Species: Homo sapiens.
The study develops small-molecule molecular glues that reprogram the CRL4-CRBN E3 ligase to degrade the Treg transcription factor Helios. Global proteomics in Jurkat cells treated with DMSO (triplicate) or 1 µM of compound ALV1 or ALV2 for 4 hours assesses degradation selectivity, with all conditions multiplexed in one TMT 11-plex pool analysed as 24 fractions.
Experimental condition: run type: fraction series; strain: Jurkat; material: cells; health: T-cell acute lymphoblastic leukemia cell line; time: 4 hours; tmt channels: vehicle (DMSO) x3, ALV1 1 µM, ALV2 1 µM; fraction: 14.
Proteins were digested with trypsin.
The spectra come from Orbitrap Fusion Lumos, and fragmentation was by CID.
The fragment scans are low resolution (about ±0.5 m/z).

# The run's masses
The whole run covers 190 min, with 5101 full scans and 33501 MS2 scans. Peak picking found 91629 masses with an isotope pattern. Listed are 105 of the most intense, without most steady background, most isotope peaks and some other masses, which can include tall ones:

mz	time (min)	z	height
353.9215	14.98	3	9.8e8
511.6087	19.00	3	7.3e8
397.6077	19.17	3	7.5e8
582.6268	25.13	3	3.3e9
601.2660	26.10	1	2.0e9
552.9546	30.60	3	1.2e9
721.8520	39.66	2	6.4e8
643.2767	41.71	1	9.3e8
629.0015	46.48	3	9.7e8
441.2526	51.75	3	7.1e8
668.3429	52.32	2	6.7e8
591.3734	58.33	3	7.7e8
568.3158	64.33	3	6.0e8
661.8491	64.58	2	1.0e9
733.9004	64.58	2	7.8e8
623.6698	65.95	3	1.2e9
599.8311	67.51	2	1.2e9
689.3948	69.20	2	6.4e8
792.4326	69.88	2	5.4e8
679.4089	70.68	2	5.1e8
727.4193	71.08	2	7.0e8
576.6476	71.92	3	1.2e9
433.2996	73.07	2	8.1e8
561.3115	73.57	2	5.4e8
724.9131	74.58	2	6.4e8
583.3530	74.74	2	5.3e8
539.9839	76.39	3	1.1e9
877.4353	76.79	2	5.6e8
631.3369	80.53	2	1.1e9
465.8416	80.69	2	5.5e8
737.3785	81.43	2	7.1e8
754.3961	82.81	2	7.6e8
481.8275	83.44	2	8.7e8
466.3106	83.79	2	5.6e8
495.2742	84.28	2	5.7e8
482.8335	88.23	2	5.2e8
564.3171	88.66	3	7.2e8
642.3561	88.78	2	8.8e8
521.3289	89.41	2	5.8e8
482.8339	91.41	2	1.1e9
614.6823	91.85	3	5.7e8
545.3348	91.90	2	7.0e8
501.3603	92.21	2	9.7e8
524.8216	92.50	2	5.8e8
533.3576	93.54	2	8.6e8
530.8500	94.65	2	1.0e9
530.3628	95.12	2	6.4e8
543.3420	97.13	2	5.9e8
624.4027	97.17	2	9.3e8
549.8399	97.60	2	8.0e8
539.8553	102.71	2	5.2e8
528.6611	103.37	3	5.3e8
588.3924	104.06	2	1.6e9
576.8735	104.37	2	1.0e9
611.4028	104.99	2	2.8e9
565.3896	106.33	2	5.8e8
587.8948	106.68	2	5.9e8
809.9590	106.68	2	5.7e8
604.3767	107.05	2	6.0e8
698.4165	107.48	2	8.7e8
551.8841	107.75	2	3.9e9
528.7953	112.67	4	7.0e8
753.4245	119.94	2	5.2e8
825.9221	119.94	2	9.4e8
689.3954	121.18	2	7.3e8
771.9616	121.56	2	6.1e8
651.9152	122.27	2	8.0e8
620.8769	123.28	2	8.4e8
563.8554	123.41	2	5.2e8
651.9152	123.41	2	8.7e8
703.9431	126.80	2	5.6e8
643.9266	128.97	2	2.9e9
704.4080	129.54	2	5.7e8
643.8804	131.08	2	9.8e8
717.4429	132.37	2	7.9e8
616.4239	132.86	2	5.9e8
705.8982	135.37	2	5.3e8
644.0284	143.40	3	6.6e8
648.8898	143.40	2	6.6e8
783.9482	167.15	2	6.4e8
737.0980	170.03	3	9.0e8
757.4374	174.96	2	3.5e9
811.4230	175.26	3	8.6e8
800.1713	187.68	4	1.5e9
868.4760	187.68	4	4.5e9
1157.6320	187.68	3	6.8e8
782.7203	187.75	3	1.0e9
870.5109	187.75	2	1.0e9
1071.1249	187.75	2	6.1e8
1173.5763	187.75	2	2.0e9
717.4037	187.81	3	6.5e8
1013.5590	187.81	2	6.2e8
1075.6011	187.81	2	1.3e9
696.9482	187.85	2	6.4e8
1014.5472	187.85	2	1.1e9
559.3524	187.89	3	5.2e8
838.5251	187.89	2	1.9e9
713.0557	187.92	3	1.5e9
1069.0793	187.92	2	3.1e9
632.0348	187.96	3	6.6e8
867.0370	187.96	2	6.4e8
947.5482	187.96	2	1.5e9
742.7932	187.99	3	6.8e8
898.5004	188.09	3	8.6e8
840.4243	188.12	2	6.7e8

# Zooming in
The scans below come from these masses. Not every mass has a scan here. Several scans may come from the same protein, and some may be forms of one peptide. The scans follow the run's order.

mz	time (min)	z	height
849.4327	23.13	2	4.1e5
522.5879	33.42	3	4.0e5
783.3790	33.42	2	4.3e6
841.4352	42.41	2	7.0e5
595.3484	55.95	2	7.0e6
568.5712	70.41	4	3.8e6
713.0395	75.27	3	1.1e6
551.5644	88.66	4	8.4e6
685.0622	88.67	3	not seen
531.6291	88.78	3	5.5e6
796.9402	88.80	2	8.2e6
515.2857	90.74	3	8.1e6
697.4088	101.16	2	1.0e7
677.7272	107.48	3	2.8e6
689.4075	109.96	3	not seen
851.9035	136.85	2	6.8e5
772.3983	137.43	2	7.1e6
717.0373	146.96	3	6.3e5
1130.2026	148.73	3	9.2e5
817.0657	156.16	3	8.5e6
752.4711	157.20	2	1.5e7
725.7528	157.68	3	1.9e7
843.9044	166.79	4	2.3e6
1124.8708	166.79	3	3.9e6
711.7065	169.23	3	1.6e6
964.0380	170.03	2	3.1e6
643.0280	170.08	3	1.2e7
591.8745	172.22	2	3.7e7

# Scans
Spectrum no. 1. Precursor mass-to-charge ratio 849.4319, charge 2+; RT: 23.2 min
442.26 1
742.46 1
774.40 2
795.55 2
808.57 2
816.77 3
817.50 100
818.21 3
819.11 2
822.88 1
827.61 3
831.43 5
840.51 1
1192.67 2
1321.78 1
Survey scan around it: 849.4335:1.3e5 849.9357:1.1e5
Marked peaks: no ion series assigned
Candidate: [TMT6plex]-M[Oxidation]ESTAGITTTTSPR
How sure: 60%
Alternatives: something else (prob. 40%)

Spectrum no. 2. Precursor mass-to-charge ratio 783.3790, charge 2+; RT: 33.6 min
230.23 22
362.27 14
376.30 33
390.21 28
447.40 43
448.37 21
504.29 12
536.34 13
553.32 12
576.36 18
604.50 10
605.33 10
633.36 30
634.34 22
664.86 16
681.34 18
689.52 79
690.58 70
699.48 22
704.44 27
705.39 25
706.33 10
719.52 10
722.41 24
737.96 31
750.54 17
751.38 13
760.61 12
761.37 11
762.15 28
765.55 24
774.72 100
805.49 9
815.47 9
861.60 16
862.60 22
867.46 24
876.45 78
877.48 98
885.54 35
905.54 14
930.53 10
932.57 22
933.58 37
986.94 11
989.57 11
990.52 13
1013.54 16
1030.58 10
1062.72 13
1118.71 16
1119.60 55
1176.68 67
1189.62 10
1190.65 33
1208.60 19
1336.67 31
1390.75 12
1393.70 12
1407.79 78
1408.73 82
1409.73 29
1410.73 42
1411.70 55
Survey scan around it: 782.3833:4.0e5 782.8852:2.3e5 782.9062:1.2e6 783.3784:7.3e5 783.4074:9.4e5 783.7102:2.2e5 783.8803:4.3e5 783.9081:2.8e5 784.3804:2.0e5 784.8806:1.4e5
Marked peaks:
a1	362.27
y1	376.30
b1	390.21
y2	536.34
b2	553.32
b3	681.34
y3	699.48
p-H2O++	774.72
b5	867.46
y5	885.54
y6	1013.54
b6	1030.58
y7	1176.68
b7	1190.65
Candidate: [TMT6plex]-C[Carbamidomethyl]YQGEYC[Carbamidomethyl]K[TMT6plex]
How sure: 99%

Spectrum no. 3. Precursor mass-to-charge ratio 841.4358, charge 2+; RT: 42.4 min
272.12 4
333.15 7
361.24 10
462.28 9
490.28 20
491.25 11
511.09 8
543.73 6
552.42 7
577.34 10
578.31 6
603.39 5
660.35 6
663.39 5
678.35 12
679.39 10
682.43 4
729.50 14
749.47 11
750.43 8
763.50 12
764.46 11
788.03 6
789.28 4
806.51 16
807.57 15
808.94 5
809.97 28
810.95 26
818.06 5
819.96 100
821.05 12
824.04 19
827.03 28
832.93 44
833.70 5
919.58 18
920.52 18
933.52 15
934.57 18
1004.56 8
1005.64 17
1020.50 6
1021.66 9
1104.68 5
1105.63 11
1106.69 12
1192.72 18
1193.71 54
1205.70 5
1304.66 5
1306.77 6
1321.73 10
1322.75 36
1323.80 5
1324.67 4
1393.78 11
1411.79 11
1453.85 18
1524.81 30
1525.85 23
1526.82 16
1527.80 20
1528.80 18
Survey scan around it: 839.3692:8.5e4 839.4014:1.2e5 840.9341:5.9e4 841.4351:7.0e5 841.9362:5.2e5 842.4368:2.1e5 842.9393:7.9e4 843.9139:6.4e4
Marked peaks:
y2	272.12
b1	361.24
a2	462.28
b2	490.28
b3	577.34
b4-H2O	660.35
b4	678.35
b5	749.47
y7	763.50
b6	806.51
b7	919.58
y9	933.52
y10	1004.56
b8	1020.50
b9-NH3	1104.68
y11	1105.63
y12	1192.72
b10-NH3	1205.70
y13-NH3	1304.66
b11-NH3	1306.77
y13	1321.73
b11	1323.80
b11 iso1	1324.67
Candidate: [TMT6plex]-MESTAGITTTTSPR
How sure: 99%

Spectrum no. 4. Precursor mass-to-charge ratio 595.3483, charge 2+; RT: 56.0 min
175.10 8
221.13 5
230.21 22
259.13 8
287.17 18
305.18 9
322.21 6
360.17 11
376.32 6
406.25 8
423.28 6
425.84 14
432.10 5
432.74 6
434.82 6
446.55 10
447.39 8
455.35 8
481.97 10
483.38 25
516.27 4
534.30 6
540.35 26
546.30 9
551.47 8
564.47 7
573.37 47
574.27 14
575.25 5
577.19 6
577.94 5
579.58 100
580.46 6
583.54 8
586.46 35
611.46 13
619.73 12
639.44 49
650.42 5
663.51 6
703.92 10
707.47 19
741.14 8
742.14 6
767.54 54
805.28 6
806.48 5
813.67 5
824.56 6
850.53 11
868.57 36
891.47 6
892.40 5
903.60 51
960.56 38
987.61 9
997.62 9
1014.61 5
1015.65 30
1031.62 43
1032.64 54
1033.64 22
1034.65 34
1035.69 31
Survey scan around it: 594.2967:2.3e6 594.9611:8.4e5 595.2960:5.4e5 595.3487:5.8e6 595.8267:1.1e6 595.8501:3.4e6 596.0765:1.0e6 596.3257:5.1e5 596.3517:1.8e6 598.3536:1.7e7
Marked peaks:
y1	175.10
b1	287.17
y2-NH3	305.18
y2	322.21
y3-NH3	406.25
y3	423.28
a3	455.35
b3	483.38
y4-NH3	534.30
b4	540.35
y4	551.47
p-H2O++	586.46
a5	611.46
b5	639.44
y5	650.42
y6	707.47
b6	767.54
b7-H2O	850.53
b7	868.57
y8	903.60
a8	987.61
b8-H2O	997.62
b8	1015.65
Candidate: [TMT6plex]-GPVGVQTFR
How sure: 99%

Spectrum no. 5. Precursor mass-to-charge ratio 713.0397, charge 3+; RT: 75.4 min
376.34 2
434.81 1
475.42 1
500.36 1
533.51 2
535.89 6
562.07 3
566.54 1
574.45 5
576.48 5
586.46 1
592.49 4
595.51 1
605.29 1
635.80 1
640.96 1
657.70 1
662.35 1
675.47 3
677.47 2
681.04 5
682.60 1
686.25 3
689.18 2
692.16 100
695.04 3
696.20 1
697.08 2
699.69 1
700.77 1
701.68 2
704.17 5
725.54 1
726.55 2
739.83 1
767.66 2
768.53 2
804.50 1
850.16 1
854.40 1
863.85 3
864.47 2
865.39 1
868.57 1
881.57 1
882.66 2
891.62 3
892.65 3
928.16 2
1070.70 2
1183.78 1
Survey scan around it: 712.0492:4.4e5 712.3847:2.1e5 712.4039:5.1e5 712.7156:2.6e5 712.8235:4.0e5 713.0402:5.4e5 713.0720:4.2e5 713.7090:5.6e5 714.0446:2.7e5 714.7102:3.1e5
Marked peaks: no ion series assigned
Candidate: none found

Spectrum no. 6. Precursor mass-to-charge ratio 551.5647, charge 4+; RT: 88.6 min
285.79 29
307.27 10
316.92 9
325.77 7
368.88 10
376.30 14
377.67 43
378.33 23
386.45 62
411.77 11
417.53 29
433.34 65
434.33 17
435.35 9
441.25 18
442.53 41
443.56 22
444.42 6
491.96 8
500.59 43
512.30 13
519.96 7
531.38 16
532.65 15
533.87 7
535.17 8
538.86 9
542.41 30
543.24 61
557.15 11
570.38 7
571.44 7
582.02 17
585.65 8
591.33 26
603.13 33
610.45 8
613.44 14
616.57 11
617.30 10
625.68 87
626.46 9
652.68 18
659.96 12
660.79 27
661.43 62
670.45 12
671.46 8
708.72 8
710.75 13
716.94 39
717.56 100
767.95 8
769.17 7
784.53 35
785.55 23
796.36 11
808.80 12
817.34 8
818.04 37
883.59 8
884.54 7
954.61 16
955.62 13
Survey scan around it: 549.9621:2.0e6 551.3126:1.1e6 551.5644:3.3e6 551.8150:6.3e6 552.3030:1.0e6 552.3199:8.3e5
Marked peaks:
y3++	285.79
y1	376.30
y5++	386.45
y9+++	417.53
y2	433.34
y2 iso1	434.33
y10+++	441.25
y7++	500.59
y12+++	512.30
b4	542.41
y3	570.38
b16+++	591.33
b11++	603.13
b5	613.44
y9++	625.68
y10++	660.79
b6	670.45
y11++	710.75
b13++	716.94
b7	784.53
y13++	796.36
b8	883.59
b9	954.61
Candidate: [TMT6plex]-GGVVAGNVAHILDSNHGK[TMT6plex]
How sure: 99%

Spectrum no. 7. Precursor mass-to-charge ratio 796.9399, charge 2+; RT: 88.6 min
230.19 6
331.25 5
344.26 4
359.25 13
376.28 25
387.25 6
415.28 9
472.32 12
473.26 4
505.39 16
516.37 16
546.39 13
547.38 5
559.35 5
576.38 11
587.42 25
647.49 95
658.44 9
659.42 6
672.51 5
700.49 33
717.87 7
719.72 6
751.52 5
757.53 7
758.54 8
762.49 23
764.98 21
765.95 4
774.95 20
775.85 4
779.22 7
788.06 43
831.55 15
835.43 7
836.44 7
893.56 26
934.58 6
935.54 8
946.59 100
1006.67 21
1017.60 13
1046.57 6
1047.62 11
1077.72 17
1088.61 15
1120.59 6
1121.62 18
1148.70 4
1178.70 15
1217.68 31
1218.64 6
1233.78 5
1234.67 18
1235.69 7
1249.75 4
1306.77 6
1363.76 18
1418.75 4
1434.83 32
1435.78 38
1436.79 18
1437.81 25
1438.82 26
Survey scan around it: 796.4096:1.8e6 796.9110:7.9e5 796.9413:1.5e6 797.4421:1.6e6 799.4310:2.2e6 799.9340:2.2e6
Marked peaks:
b2	344.26
y1-NH3	359.25
y1	376.28
a3	387.25
b3	415.28
y2	505.39
b4	516.37
y3	576.38
b5	587.42
y4	647.49
a6	672.51
b6	700.49
y5	762.49
p-H2O++	788.06
b7	831.55
y6	893.56
b8	946.59
y7	1006.67
b9	1017.60
y8	1077.72
b10	1088.61
y9	1178.70
b11	1217.68
b11 iso1	1218.64
y10	1249.75
y11	1306.77
Candidate: [TMT6plex]-GGATALMDAAEK[TMT6plex]
How sure: 99%

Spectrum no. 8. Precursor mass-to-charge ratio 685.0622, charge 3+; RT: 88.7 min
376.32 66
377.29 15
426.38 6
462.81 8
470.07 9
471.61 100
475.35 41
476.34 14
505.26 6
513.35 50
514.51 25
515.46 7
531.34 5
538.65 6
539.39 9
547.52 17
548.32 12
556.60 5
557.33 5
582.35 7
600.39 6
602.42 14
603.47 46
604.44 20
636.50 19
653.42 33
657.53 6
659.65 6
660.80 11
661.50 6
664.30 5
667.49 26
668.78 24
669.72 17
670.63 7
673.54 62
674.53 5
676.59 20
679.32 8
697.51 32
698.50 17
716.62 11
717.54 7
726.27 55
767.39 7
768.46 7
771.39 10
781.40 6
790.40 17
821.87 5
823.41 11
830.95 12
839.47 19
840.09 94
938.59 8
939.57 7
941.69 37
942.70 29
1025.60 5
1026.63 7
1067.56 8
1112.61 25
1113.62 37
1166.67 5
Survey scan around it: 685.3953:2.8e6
Marked peaks:
y1	376.32
y1 iso1	377.29
b8++	470.07
y6++	471.61
y2	475.35
y2 iso1	476.34
b3 or b9++	513.35
y3	603.47
y3 iso1	604.44
b5	697.51
y4	716.62
y4 iso1	717.54
b13++	726.27
y13++	771.39
b14++	790.40
b15++	839.47
b8	938.59
y6	941.69
b9	1025.60
b10	1112.61
Candidate: [TMT6plex]-SPVPSPGSSSPQLQVK[TMT6plex]
How sure: 99%

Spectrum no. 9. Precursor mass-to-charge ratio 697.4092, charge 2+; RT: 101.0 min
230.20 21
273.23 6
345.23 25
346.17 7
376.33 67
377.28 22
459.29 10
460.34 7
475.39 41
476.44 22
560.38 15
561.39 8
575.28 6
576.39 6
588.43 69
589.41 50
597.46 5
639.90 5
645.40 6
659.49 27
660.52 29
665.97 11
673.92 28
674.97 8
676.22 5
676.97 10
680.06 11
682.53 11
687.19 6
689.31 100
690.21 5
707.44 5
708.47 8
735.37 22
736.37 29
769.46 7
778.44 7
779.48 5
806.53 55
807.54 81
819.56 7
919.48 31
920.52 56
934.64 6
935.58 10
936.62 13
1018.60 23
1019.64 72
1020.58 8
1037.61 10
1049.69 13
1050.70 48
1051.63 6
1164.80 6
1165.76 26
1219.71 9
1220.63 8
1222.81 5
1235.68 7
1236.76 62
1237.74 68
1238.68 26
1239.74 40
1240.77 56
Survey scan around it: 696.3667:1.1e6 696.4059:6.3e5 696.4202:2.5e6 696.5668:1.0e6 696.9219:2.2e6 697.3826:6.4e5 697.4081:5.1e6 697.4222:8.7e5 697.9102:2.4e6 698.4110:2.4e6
Marked peaks:
b1	345.23
y1	376.33
y1 iso1	377.28
b2	459.29
y2	475.39
a3	560.38
y3	588.43
y4	659.49
p-NH3++	689.31
a4	707.44
b4	735.37
a5	778.44
y5	806.53
b6	919.48
y6	935.58
b7	1018.60
y7	1049.69
Candidate: [TMT6plex]-DNEFALVK[TMT6plex]
How sure: 99%

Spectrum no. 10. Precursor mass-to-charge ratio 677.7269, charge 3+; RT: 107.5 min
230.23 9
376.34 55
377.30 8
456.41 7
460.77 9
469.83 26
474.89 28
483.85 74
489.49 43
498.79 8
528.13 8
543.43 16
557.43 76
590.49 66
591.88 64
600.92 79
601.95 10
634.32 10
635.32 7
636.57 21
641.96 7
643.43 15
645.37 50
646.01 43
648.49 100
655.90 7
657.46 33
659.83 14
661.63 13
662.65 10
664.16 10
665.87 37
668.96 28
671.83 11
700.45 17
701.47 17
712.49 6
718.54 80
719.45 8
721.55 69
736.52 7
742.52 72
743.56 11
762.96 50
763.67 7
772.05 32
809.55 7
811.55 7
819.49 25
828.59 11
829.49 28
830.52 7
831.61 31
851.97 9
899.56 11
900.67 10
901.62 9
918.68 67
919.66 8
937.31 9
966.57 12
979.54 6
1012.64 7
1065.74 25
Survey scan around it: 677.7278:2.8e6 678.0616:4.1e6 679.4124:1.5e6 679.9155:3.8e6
Marked peaks:
y1	376.34
y1 iso1	377.30
b7-H2O++	474.89
b7++	483.85
y2	489.49
b8++	557.43
y3	590.49
b9-H2O++	591.88
b9++	600.92
y9-H2O++	636.57
y9++	645.37
b10-H2O++	648.49
b10++	657.46
p-H2O+++	671.83
y4-H2O	700.45
b11-H2O++	712.49
y4	718.54
y4 iso1	719.45
b11++	721.55
b5	742.52
b5 iso1	743.56
b12-H2O++	762.96
b12++	772.05
b6-H2O	811.55
b13-H2O++	819.49
b13++	828.59
b6	829.49
b6 iso1	830.52
y5	831.61
y13++	851.97
y6	918.68
y6 iso1	919.66
b7	966.57
y7	1065.74
Candidate: [TMT6plex]-VVAQDSHFSIQTIK[TMT6plex]
How sure: 99%

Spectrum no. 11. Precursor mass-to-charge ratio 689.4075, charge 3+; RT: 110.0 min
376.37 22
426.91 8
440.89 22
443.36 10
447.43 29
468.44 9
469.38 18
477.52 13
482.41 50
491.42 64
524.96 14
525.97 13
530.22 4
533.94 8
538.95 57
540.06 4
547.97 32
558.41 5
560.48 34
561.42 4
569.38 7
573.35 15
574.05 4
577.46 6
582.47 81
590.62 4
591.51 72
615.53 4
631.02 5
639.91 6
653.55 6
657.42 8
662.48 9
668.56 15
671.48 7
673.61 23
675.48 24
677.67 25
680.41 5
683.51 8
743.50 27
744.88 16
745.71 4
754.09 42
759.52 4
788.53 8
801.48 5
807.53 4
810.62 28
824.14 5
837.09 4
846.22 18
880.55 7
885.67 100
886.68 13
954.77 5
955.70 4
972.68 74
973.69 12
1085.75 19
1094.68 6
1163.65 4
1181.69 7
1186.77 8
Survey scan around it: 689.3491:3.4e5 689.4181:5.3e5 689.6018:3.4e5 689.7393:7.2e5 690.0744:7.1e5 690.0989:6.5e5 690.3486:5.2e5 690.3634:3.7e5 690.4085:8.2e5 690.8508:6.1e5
Marked peaks: no ion series assigned
Candidate: not identified

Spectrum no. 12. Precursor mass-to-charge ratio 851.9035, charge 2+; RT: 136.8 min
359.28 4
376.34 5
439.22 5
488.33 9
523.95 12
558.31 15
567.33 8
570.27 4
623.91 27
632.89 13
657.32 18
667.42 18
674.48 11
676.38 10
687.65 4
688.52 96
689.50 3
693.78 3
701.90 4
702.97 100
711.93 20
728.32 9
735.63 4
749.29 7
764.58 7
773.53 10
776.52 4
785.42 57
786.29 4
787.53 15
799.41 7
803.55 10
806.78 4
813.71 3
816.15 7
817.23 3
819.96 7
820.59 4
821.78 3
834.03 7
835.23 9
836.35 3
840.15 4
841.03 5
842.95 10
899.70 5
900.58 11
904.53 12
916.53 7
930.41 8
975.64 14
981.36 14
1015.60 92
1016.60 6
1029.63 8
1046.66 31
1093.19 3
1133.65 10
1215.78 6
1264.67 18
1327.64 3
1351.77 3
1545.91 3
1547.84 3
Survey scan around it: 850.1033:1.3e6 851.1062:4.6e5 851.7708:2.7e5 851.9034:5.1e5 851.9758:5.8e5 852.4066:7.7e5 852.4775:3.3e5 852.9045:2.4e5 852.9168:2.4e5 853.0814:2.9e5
Marked peaks:
y4	439.22
y5	570.27
y6	657.32
b4	674.48
y7	728.32
b5	773.53
y8	799.41
p-H2O++	842.95
b6	904.53
y9	930.41
b7	975.64
b8-NH3 or y10	1029.63
b8	1046.66
b9	1133.65
b10	1264.67
y13-H2O	1327.64
b11	1351.77
Candidate: [TMT6plex]-QSTQVMAASMSAFD
How sure: 99%

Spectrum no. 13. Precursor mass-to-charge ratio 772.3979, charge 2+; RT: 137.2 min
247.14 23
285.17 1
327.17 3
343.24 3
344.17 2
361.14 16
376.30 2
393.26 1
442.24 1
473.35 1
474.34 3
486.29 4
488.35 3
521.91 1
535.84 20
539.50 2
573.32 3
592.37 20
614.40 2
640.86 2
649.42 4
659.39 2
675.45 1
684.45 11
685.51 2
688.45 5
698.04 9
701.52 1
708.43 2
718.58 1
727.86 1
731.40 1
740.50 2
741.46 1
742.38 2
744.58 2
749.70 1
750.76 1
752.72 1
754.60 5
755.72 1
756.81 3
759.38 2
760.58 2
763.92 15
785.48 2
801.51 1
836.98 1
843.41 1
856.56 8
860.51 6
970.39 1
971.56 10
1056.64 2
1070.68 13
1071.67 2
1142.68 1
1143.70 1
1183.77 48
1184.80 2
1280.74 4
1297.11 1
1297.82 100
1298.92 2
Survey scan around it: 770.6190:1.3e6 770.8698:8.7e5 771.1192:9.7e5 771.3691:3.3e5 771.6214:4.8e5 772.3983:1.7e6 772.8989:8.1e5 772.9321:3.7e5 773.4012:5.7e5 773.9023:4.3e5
Marked peaks:
y2	247.14
y3-H2O	343.24
y3	361.14
y4	474.34
b2	488.35
y5	573.32
b4	684.45
b4 iso1	685.51
y6	688.45
b5	785.48
b6	856.56
y8	860.51
b7	971.56
b8	1070.68
b8 iso1	1071.67
b9	1183.77
b9 iso1	1184.80
b10-NH3	1280.74
b10	1297.82
b10 iso1	1298.92
Candidate: [TMT6plex]-EEPVTADVINPM
How sure: 99%

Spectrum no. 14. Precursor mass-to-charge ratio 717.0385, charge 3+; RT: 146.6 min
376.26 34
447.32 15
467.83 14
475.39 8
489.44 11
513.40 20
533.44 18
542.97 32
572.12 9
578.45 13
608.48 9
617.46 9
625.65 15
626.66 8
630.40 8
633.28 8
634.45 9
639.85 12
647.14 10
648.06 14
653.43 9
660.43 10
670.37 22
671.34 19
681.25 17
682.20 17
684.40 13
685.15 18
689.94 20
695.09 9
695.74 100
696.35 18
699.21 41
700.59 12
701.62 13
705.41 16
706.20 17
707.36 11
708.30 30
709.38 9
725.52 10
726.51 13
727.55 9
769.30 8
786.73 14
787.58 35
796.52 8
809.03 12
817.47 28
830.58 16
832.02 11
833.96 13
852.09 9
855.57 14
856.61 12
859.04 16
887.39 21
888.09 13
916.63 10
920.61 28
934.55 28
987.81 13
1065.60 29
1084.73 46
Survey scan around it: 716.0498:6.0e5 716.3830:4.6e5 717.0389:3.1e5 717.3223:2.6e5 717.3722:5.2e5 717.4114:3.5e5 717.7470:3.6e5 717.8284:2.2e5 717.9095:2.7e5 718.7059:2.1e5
Marked peaks:
y5	533.44
y10++	542.97
y11++ or b9-H2O++	608.48
b9++	617.46
y6	670.37
b5	787.58
b12++	809.03
y7	817.47
y8	916.63
b6	934.55
b7	1065.60
y10	1084.73
Candidate: [TMT6plex]-VEESLM[Oxidation]MPAVFHTVASR
How sure: 98%

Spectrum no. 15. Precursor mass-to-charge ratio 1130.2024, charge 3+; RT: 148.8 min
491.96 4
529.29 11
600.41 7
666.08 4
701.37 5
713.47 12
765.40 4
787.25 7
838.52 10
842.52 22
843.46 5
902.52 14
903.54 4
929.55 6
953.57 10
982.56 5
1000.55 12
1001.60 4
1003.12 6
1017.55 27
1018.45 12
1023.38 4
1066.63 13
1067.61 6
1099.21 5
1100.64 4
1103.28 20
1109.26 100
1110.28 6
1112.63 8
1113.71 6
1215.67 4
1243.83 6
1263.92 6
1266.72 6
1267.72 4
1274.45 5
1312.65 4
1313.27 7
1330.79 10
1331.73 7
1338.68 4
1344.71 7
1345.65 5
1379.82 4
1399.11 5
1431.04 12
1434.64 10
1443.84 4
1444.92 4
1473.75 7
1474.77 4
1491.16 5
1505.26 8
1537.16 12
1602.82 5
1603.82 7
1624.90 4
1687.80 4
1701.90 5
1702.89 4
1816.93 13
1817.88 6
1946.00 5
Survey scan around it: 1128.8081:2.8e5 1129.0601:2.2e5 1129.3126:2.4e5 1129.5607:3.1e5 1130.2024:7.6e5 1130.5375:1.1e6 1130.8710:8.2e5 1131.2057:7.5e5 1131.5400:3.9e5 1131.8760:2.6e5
Marked peaks:
b3	529.29
b4	600.41
y11++	666.08
b5	713.47
y6	765.40
b6	842.52
b6 iso1	843.46
y7	902.52
y7 iso1	903.54
b7	929.55
b8-H2O	982.56
b8	1000.55
b8 iso1	1001.60
y8	1017.55
y8 iso1	1018.45
a9	1100.64
y9-H2O	1112.63
y9-H2O iso1	1113.71
b10	1215.67
y22++	1274.45
y11	1330.79
y11 iso1	1331.73
y23++	1338.68
b11	1344.71
b11 iso1	1345.65
y25++	1431.04
b24++	1434.64
y12	1443.84
y12 iso1	1444.92
b12	1473.75
b12 iso1	1474.77
y27++	1537.16
b13	1602.82
y14	1687.80
b14	1701.90
b14 iso1	1702.89
b15	1816.93
b15 iso1	1817.88
b16	1946.00
Candidate: [TMT6plex]-SPDALESAQSEEEVDELSLIDHNEIM[Oxidation]SR
How sure: 99%

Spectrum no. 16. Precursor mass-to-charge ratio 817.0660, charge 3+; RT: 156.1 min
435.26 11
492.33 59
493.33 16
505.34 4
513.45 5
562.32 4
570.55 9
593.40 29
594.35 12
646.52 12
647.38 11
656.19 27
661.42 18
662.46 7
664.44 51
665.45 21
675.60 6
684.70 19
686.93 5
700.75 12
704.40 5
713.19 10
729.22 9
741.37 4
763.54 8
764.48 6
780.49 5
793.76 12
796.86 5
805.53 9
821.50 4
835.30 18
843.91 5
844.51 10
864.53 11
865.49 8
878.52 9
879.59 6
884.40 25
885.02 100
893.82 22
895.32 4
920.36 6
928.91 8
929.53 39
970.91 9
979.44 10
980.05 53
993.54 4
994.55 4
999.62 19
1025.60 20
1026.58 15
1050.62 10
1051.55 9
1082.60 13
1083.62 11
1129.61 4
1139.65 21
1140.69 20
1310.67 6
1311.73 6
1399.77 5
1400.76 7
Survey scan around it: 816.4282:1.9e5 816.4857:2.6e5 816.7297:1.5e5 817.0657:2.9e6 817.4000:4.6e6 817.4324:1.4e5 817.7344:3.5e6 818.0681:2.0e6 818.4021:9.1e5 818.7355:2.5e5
Marked peaks:
y3	435.26
y4	492.33
y4 iso1	493.33
b3	505.34
b4	562.32
b10++	570.55
y5	593.40
y5 iso1	594.35
y12++	656.19
b5	661.42
b5 iso1	662.46
y6	664.44
y6 iso1	665.45
y13-H2O++	675.60
y13++	684.70
b12++	700.75
y14++	713.19
b13++	729.22
y7	763.54
b14++	793.76
b6	821.50
b15++	843.91
y8	864.53
y8 iso1	865.49
b7	878.52
b7 iso1	879.59
b16++	893.82
b17++	928.91
b18++	979.44
y9	993.54
b8	1025.60
b8 iso1	1026.58
y10	1050.62
b9	1082.60
b9 iso1	1083.62
b10	1139.65
y12	1310.67
y12 iso1	1311.73
b12	1399.77
Candidate: [TMT6plex]-GFAGVC[Carbamidomethyl]GFGGPYGETVATGPYR
How sure: 99%

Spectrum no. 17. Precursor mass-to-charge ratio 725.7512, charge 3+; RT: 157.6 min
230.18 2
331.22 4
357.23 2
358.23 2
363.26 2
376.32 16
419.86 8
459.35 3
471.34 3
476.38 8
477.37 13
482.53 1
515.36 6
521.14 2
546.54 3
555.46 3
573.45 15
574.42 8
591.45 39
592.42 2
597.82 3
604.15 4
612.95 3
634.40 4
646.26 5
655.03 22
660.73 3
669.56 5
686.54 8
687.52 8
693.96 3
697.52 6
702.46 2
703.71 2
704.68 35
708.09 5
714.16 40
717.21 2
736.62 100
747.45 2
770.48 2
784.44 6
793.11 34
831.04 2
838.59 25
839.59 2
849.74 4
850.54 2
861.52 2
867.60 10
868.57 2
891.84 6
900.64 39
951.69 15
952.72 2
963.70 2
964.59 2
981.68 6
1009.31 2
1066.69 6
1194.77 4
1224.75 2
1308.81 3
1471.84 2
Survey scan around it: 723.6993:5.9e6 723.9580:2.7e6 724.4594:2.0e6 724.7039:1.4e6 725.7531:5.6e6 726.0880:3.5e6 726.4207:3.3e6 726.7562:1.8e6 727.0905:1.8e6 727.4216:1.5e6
Marked peaks:
b1	331.22
y1	376.32
b6++	419.86
y2-H2O	459.35
b7++	476.38
y2	477.37
b3	515.36
y7-H2O++	546.54
y7++	555.46
y3-H2O	573.45
y3	591.45
y3 iso1	592.42
y8++	612.95
b10++	655.03
y9++	669.56
y4-H2O	686.54
y4-NH3	687.52
a5	697.52
y4	704.68
b11++	736.62
b12++	793.11
y12++	831.04
b6	838.59
b6 iso1	839.59
y5	867.60
y5 iso1	868.57
b14++	900.64
b7	951.69
b7 iso1	952.72
y6	981.68
b8	1066.69
b9	1194.77
y8	1224.75
b10	1308.81
b11	1471.84
Candidate: [TMT6plex]-TPSPLILDQNYINTK[TMT6plex]
How sure: 99%

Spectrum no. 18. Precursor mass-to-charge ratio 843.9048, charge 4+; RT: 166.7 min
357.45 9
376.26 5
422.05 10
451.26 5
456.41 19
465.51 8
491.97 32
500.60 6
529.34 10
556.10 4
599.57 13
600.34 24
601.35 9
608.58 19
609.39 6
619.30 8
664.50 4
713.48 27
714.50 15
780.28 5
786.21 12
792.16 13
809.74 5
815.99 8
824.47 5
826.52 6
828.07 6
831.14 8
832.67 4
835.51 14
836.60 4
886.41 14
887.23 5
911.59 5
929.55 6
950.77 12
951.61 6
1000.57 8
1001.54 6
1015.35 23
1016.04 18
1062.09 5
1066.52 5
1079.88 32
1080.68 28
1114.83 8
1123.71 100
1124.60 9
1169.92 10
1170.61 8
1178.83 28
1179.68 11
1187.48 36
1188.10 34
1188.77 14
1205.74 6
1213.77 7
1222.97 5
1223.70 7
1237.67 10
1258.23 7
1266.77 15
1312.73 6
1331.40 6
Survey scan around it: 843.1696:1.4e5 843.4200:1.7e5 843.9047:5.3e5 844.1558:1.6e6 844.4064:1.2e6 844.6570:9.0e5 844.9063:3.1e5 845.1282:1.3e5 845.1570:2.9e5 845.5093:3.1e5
Relative to scan 15, this peptide measures about 16.00 Da lighter. Shared peaks include scan 15's b3, b4, b5, b7 and b8. Shifted by that mass: scan 15's y7 to 886.41.
Marked peaks:
b5++	357.45
y3-NH3	376.26
b3	529.34
b4	600.34
b4 iso1	601.35
b10++	608.58
b5	713.48
b5 iso1	714.50
b6-H2O	824.47
y7	886.41
y7 iso1	887.23
b7-H2O	911.59
b7	929.55
y16++	950.77
b8	1000.57
y17++	1015.35
y18++	1079.88
y20++	1187.48
b22++	1312.73
Candidate: [TMT6plex]-SPDALESAQSEEEVDELSLIDHNEIMSR
How sure: 99%

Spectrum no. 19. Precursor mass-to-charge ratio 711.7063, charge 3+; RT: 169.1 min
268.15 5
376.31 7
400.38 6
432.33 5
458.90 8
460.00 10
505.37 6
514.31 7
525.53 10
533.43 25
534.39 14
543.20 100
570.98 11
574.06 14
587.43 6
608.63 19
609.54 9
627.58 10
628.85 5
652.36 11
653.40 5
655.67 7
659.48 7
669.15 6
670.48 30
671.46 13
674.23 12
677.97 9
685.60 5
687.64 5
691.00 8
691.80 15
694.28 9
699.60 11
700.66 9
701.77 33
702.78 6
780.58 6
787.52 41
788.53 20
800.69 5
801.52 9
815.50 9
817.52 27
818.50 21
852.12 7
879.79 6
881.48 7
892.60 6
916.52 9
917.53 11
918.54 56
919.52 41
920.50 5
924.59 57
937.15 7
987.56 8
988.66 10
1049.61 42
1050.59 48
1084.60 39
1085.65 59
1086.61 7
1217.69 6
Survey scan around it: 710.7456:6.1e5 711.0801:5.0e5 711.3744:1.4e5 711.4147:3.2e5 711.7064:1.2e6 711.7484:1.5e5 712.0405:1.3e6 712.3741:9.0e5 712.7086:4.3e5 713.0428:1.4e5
Against scan 14, this peptide measures about 16.00 Da lighter. Shared peaks include that scan's b5, y5, y6, y7, y8, y10 and y10++. Moved by the same mass: that scan's b6 to 918.54, b7 to 1049.61.
Marked peaks:
y4	432.33
y8++	458.90
b6++	460.00
b7++	525.53
y5	533.43
y10++	543.20
b8++	574.06
b3	587.43
y11++	608.63
y6-H2O	652.36
y6	670.48
y6 iso1	671.46
y12++	674.23
b5	787.52
b5 iso1	788.53
y7	817.52
y8	916.52
b6	918.54
b6 iso1	919.52
y9	987.56
b7	1049.61
y10	1084.60
b9	1217.69
Candidate: [TMT6plex]-VEESLMMPAVFHTVASR
How sure: 99%

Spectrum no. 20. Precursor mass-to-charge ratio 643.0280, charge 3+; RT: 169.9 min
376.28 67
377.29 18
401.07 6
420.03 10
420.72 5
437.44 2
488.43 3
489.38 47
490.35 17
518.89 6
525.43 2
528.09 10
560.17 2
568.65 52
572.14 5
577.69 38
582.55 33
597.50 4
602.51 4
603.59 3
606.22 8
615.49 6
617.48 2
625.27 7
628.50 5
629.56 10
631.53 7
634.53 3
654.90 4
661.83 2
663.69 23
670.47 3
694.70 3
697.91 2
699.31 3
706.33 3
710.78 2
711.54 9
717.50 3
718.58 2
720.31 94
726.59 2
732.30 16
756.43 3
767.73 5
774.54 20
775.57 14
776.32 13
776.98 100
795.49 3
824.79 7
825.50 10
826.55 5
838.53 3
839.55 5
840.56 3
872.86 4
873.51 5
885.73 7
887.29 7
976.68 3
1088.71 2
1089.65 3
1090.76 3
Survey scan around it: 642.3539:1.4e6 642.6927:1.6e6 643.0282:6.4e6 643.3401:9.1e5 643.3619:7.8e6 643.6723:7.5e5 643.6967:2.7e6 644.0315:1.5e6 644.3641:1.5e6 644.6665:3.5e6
Marked peaks:
y1	376.28
y1 iso1	377.29
y6++	437.44
y2	489.38
y2 iso1	490.35
b7++	528.09
b8-H2O++	568.65
b8++	577.69
y3	602.51
b9++	606.22
b10++	663.69
b4	711.54
y4	717.50
b11++	720.31
y5	774.54
b5	839.55
b5 iso1	840.56
y6	873.51
y8	1088.71
Candidate: [TMT6plex]-GNFYQNTVGDLLK[TMT6plex]
How sure: 99%

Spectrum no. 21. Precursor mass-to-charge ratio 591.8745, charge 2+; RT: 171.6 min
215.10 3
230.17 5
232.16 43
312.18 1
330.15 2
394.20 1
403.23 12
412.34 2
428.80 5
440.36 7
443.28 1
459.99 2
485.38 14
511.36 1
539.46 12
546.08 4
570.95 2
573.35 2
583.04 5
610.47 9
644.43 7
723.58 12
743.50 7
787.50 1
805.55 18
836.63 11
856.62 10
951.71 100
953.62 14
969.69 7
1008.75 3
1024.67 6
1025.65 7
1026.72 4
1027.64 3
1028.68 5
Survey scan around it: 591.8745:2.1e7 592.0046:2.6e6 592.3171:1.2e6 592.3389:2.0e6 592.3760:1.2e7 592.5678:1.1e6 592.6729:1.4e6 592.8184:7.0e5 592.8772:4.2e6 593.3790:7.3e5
Marked peaks:
y2-NH3	215.10
y2	232.16
y3-NH3	330.15
a2	412.34
y8++	428.80
b2	440.36
y4-NH3	443.28
b3	539.46
p-H2O++	583.04
b4	610.47
y6	644.43
b5	723.58
y7	743.50
b6	836.63
y8	856.62
b7	951.71
b8	1008.75
Candidate: [TMT6plex]-PLVALLDGR
How sure: 99%

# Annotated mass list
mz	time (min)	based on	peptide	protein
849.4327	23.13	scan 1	[TMT6plex]-M[Oxidation]ESTAGITTTTSPR (uncertain)	RB1CC1, if the peptide is right
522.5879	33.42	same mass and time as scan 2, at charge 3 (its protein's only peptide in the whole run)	[TMT6plex]-C[Carbamidomethyl]YQGEYC[Carbamidomethyl]K[TMT6plex]	ZC3H8 (rests on one peptide)
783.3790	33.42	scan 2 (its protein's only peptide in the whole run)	[TMT6plex]-C[Carbamidomethyl]YQGEYC[Carbamidomethyl]K[TMT6plex]	ZC3H8 (rests on one peptide)
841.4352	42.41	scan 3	[TMT6plex]-MESTAGITTTTSPR	RB1CC1
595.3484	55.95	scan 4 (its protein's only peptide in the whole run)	[TMT6plex]-GPVGVQTFR	LAIR1 (or a close relative) (rests on one peptide)
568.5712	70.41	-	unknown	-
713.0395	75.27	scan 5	unknown	-
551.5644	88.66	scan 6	[TMT6plex]-GGVVAGNVAHILDSNHGK[TMT6plex]	SKIC3
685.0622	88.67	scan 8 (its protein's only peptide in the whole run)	[TMT6plex]-SPVPSPGSSSPQLQVK[TMT6plex]	MICALL1 (rests on one peptide)
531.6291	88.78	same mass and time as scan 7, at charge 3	[TMT6plex]-GGATALMDAAEK[TMT6plex]	RNASEL
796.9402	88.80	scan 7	[TMT6plex]-GGATALMDAAEK[TMT6plex]	RNASEL
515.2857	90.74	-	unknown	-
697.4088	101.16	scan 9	[TMT6plex]-DNEFALVK[TMT6plex]	RB1CC1
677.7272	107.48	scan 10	[TMT6plex]-VVAQDSHFSIQTIK[TMT6plex]	RB1CC1
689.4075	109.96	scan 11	unknown	-
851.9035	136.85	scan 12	[TMT6plex]-QSTQVMAASMSAFD	TFG
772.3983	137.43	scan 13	[TMT6plex]-EEPVTADVINPM	SART1
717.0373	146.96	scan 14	[TMT6plex]-VEESLM[Oxidation]MPAVFHTVASR	RB1CC1
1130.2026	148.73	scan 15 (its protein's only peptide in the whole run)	[TMT6plex]-SPDALESAQSEEEVDELSLIDHNEIM[Oxidation]SR	RAPGEF1 (rests on one peptide)
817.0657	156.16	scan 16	[TMT6plex]-GFAGVC[Carbamidomethyl]GFGGPYGETVATGPYR	FAM120A
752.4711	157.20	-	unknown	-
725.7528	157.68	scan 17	[TMT6plex]-TPSPLILDQNYINTK[TMT6plex]	CCNL1
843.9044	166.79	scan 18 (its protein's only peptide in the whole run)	[TMT6plex]-SPDALESAQSEEEVDELSLIDHNEIMSR	RAPGEF1 (rests on one peptide)
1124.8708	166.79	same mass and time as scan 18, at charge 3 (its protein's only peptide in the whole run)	[TMT6plex]-SPDALESAQSEEEVDELSLIDHNEIMSR	RAPGEF1 (rests on one peptide)
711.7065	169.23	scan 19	[TMT6plex]-VEESLMMPAVFHTVASR	RB1CC1
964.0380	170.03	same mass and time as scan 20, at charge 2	[TMT6plex]-GNFYQNTVGDLLK[TMT6plex]	RNASEL
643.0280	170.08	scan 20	[TMT6plex]-GNFYQNTVGDLLK[TMT6plex]	RNASEL
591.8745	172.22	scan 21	[TMT6plex]-PLVALLDGR	CTBP1 (or a close relative)

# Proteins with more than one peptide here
- Scans 3, 9, 10, 14 and 19: 4 peptides of RB1-inducible coiled-coil protein 1 (RB1CC1, Q8TDY2). These scans cover residues 102-118, 656-669, 803-816 and 910-917 of its 1594 residues. Scan 1 may belong here too.
- Scans 7 and 20: 2 peptides of 2-5A-dependent ribonuclease (RNASEL, Q05823). These scans cover residues 167-178 and 652-664 of its 741 residues.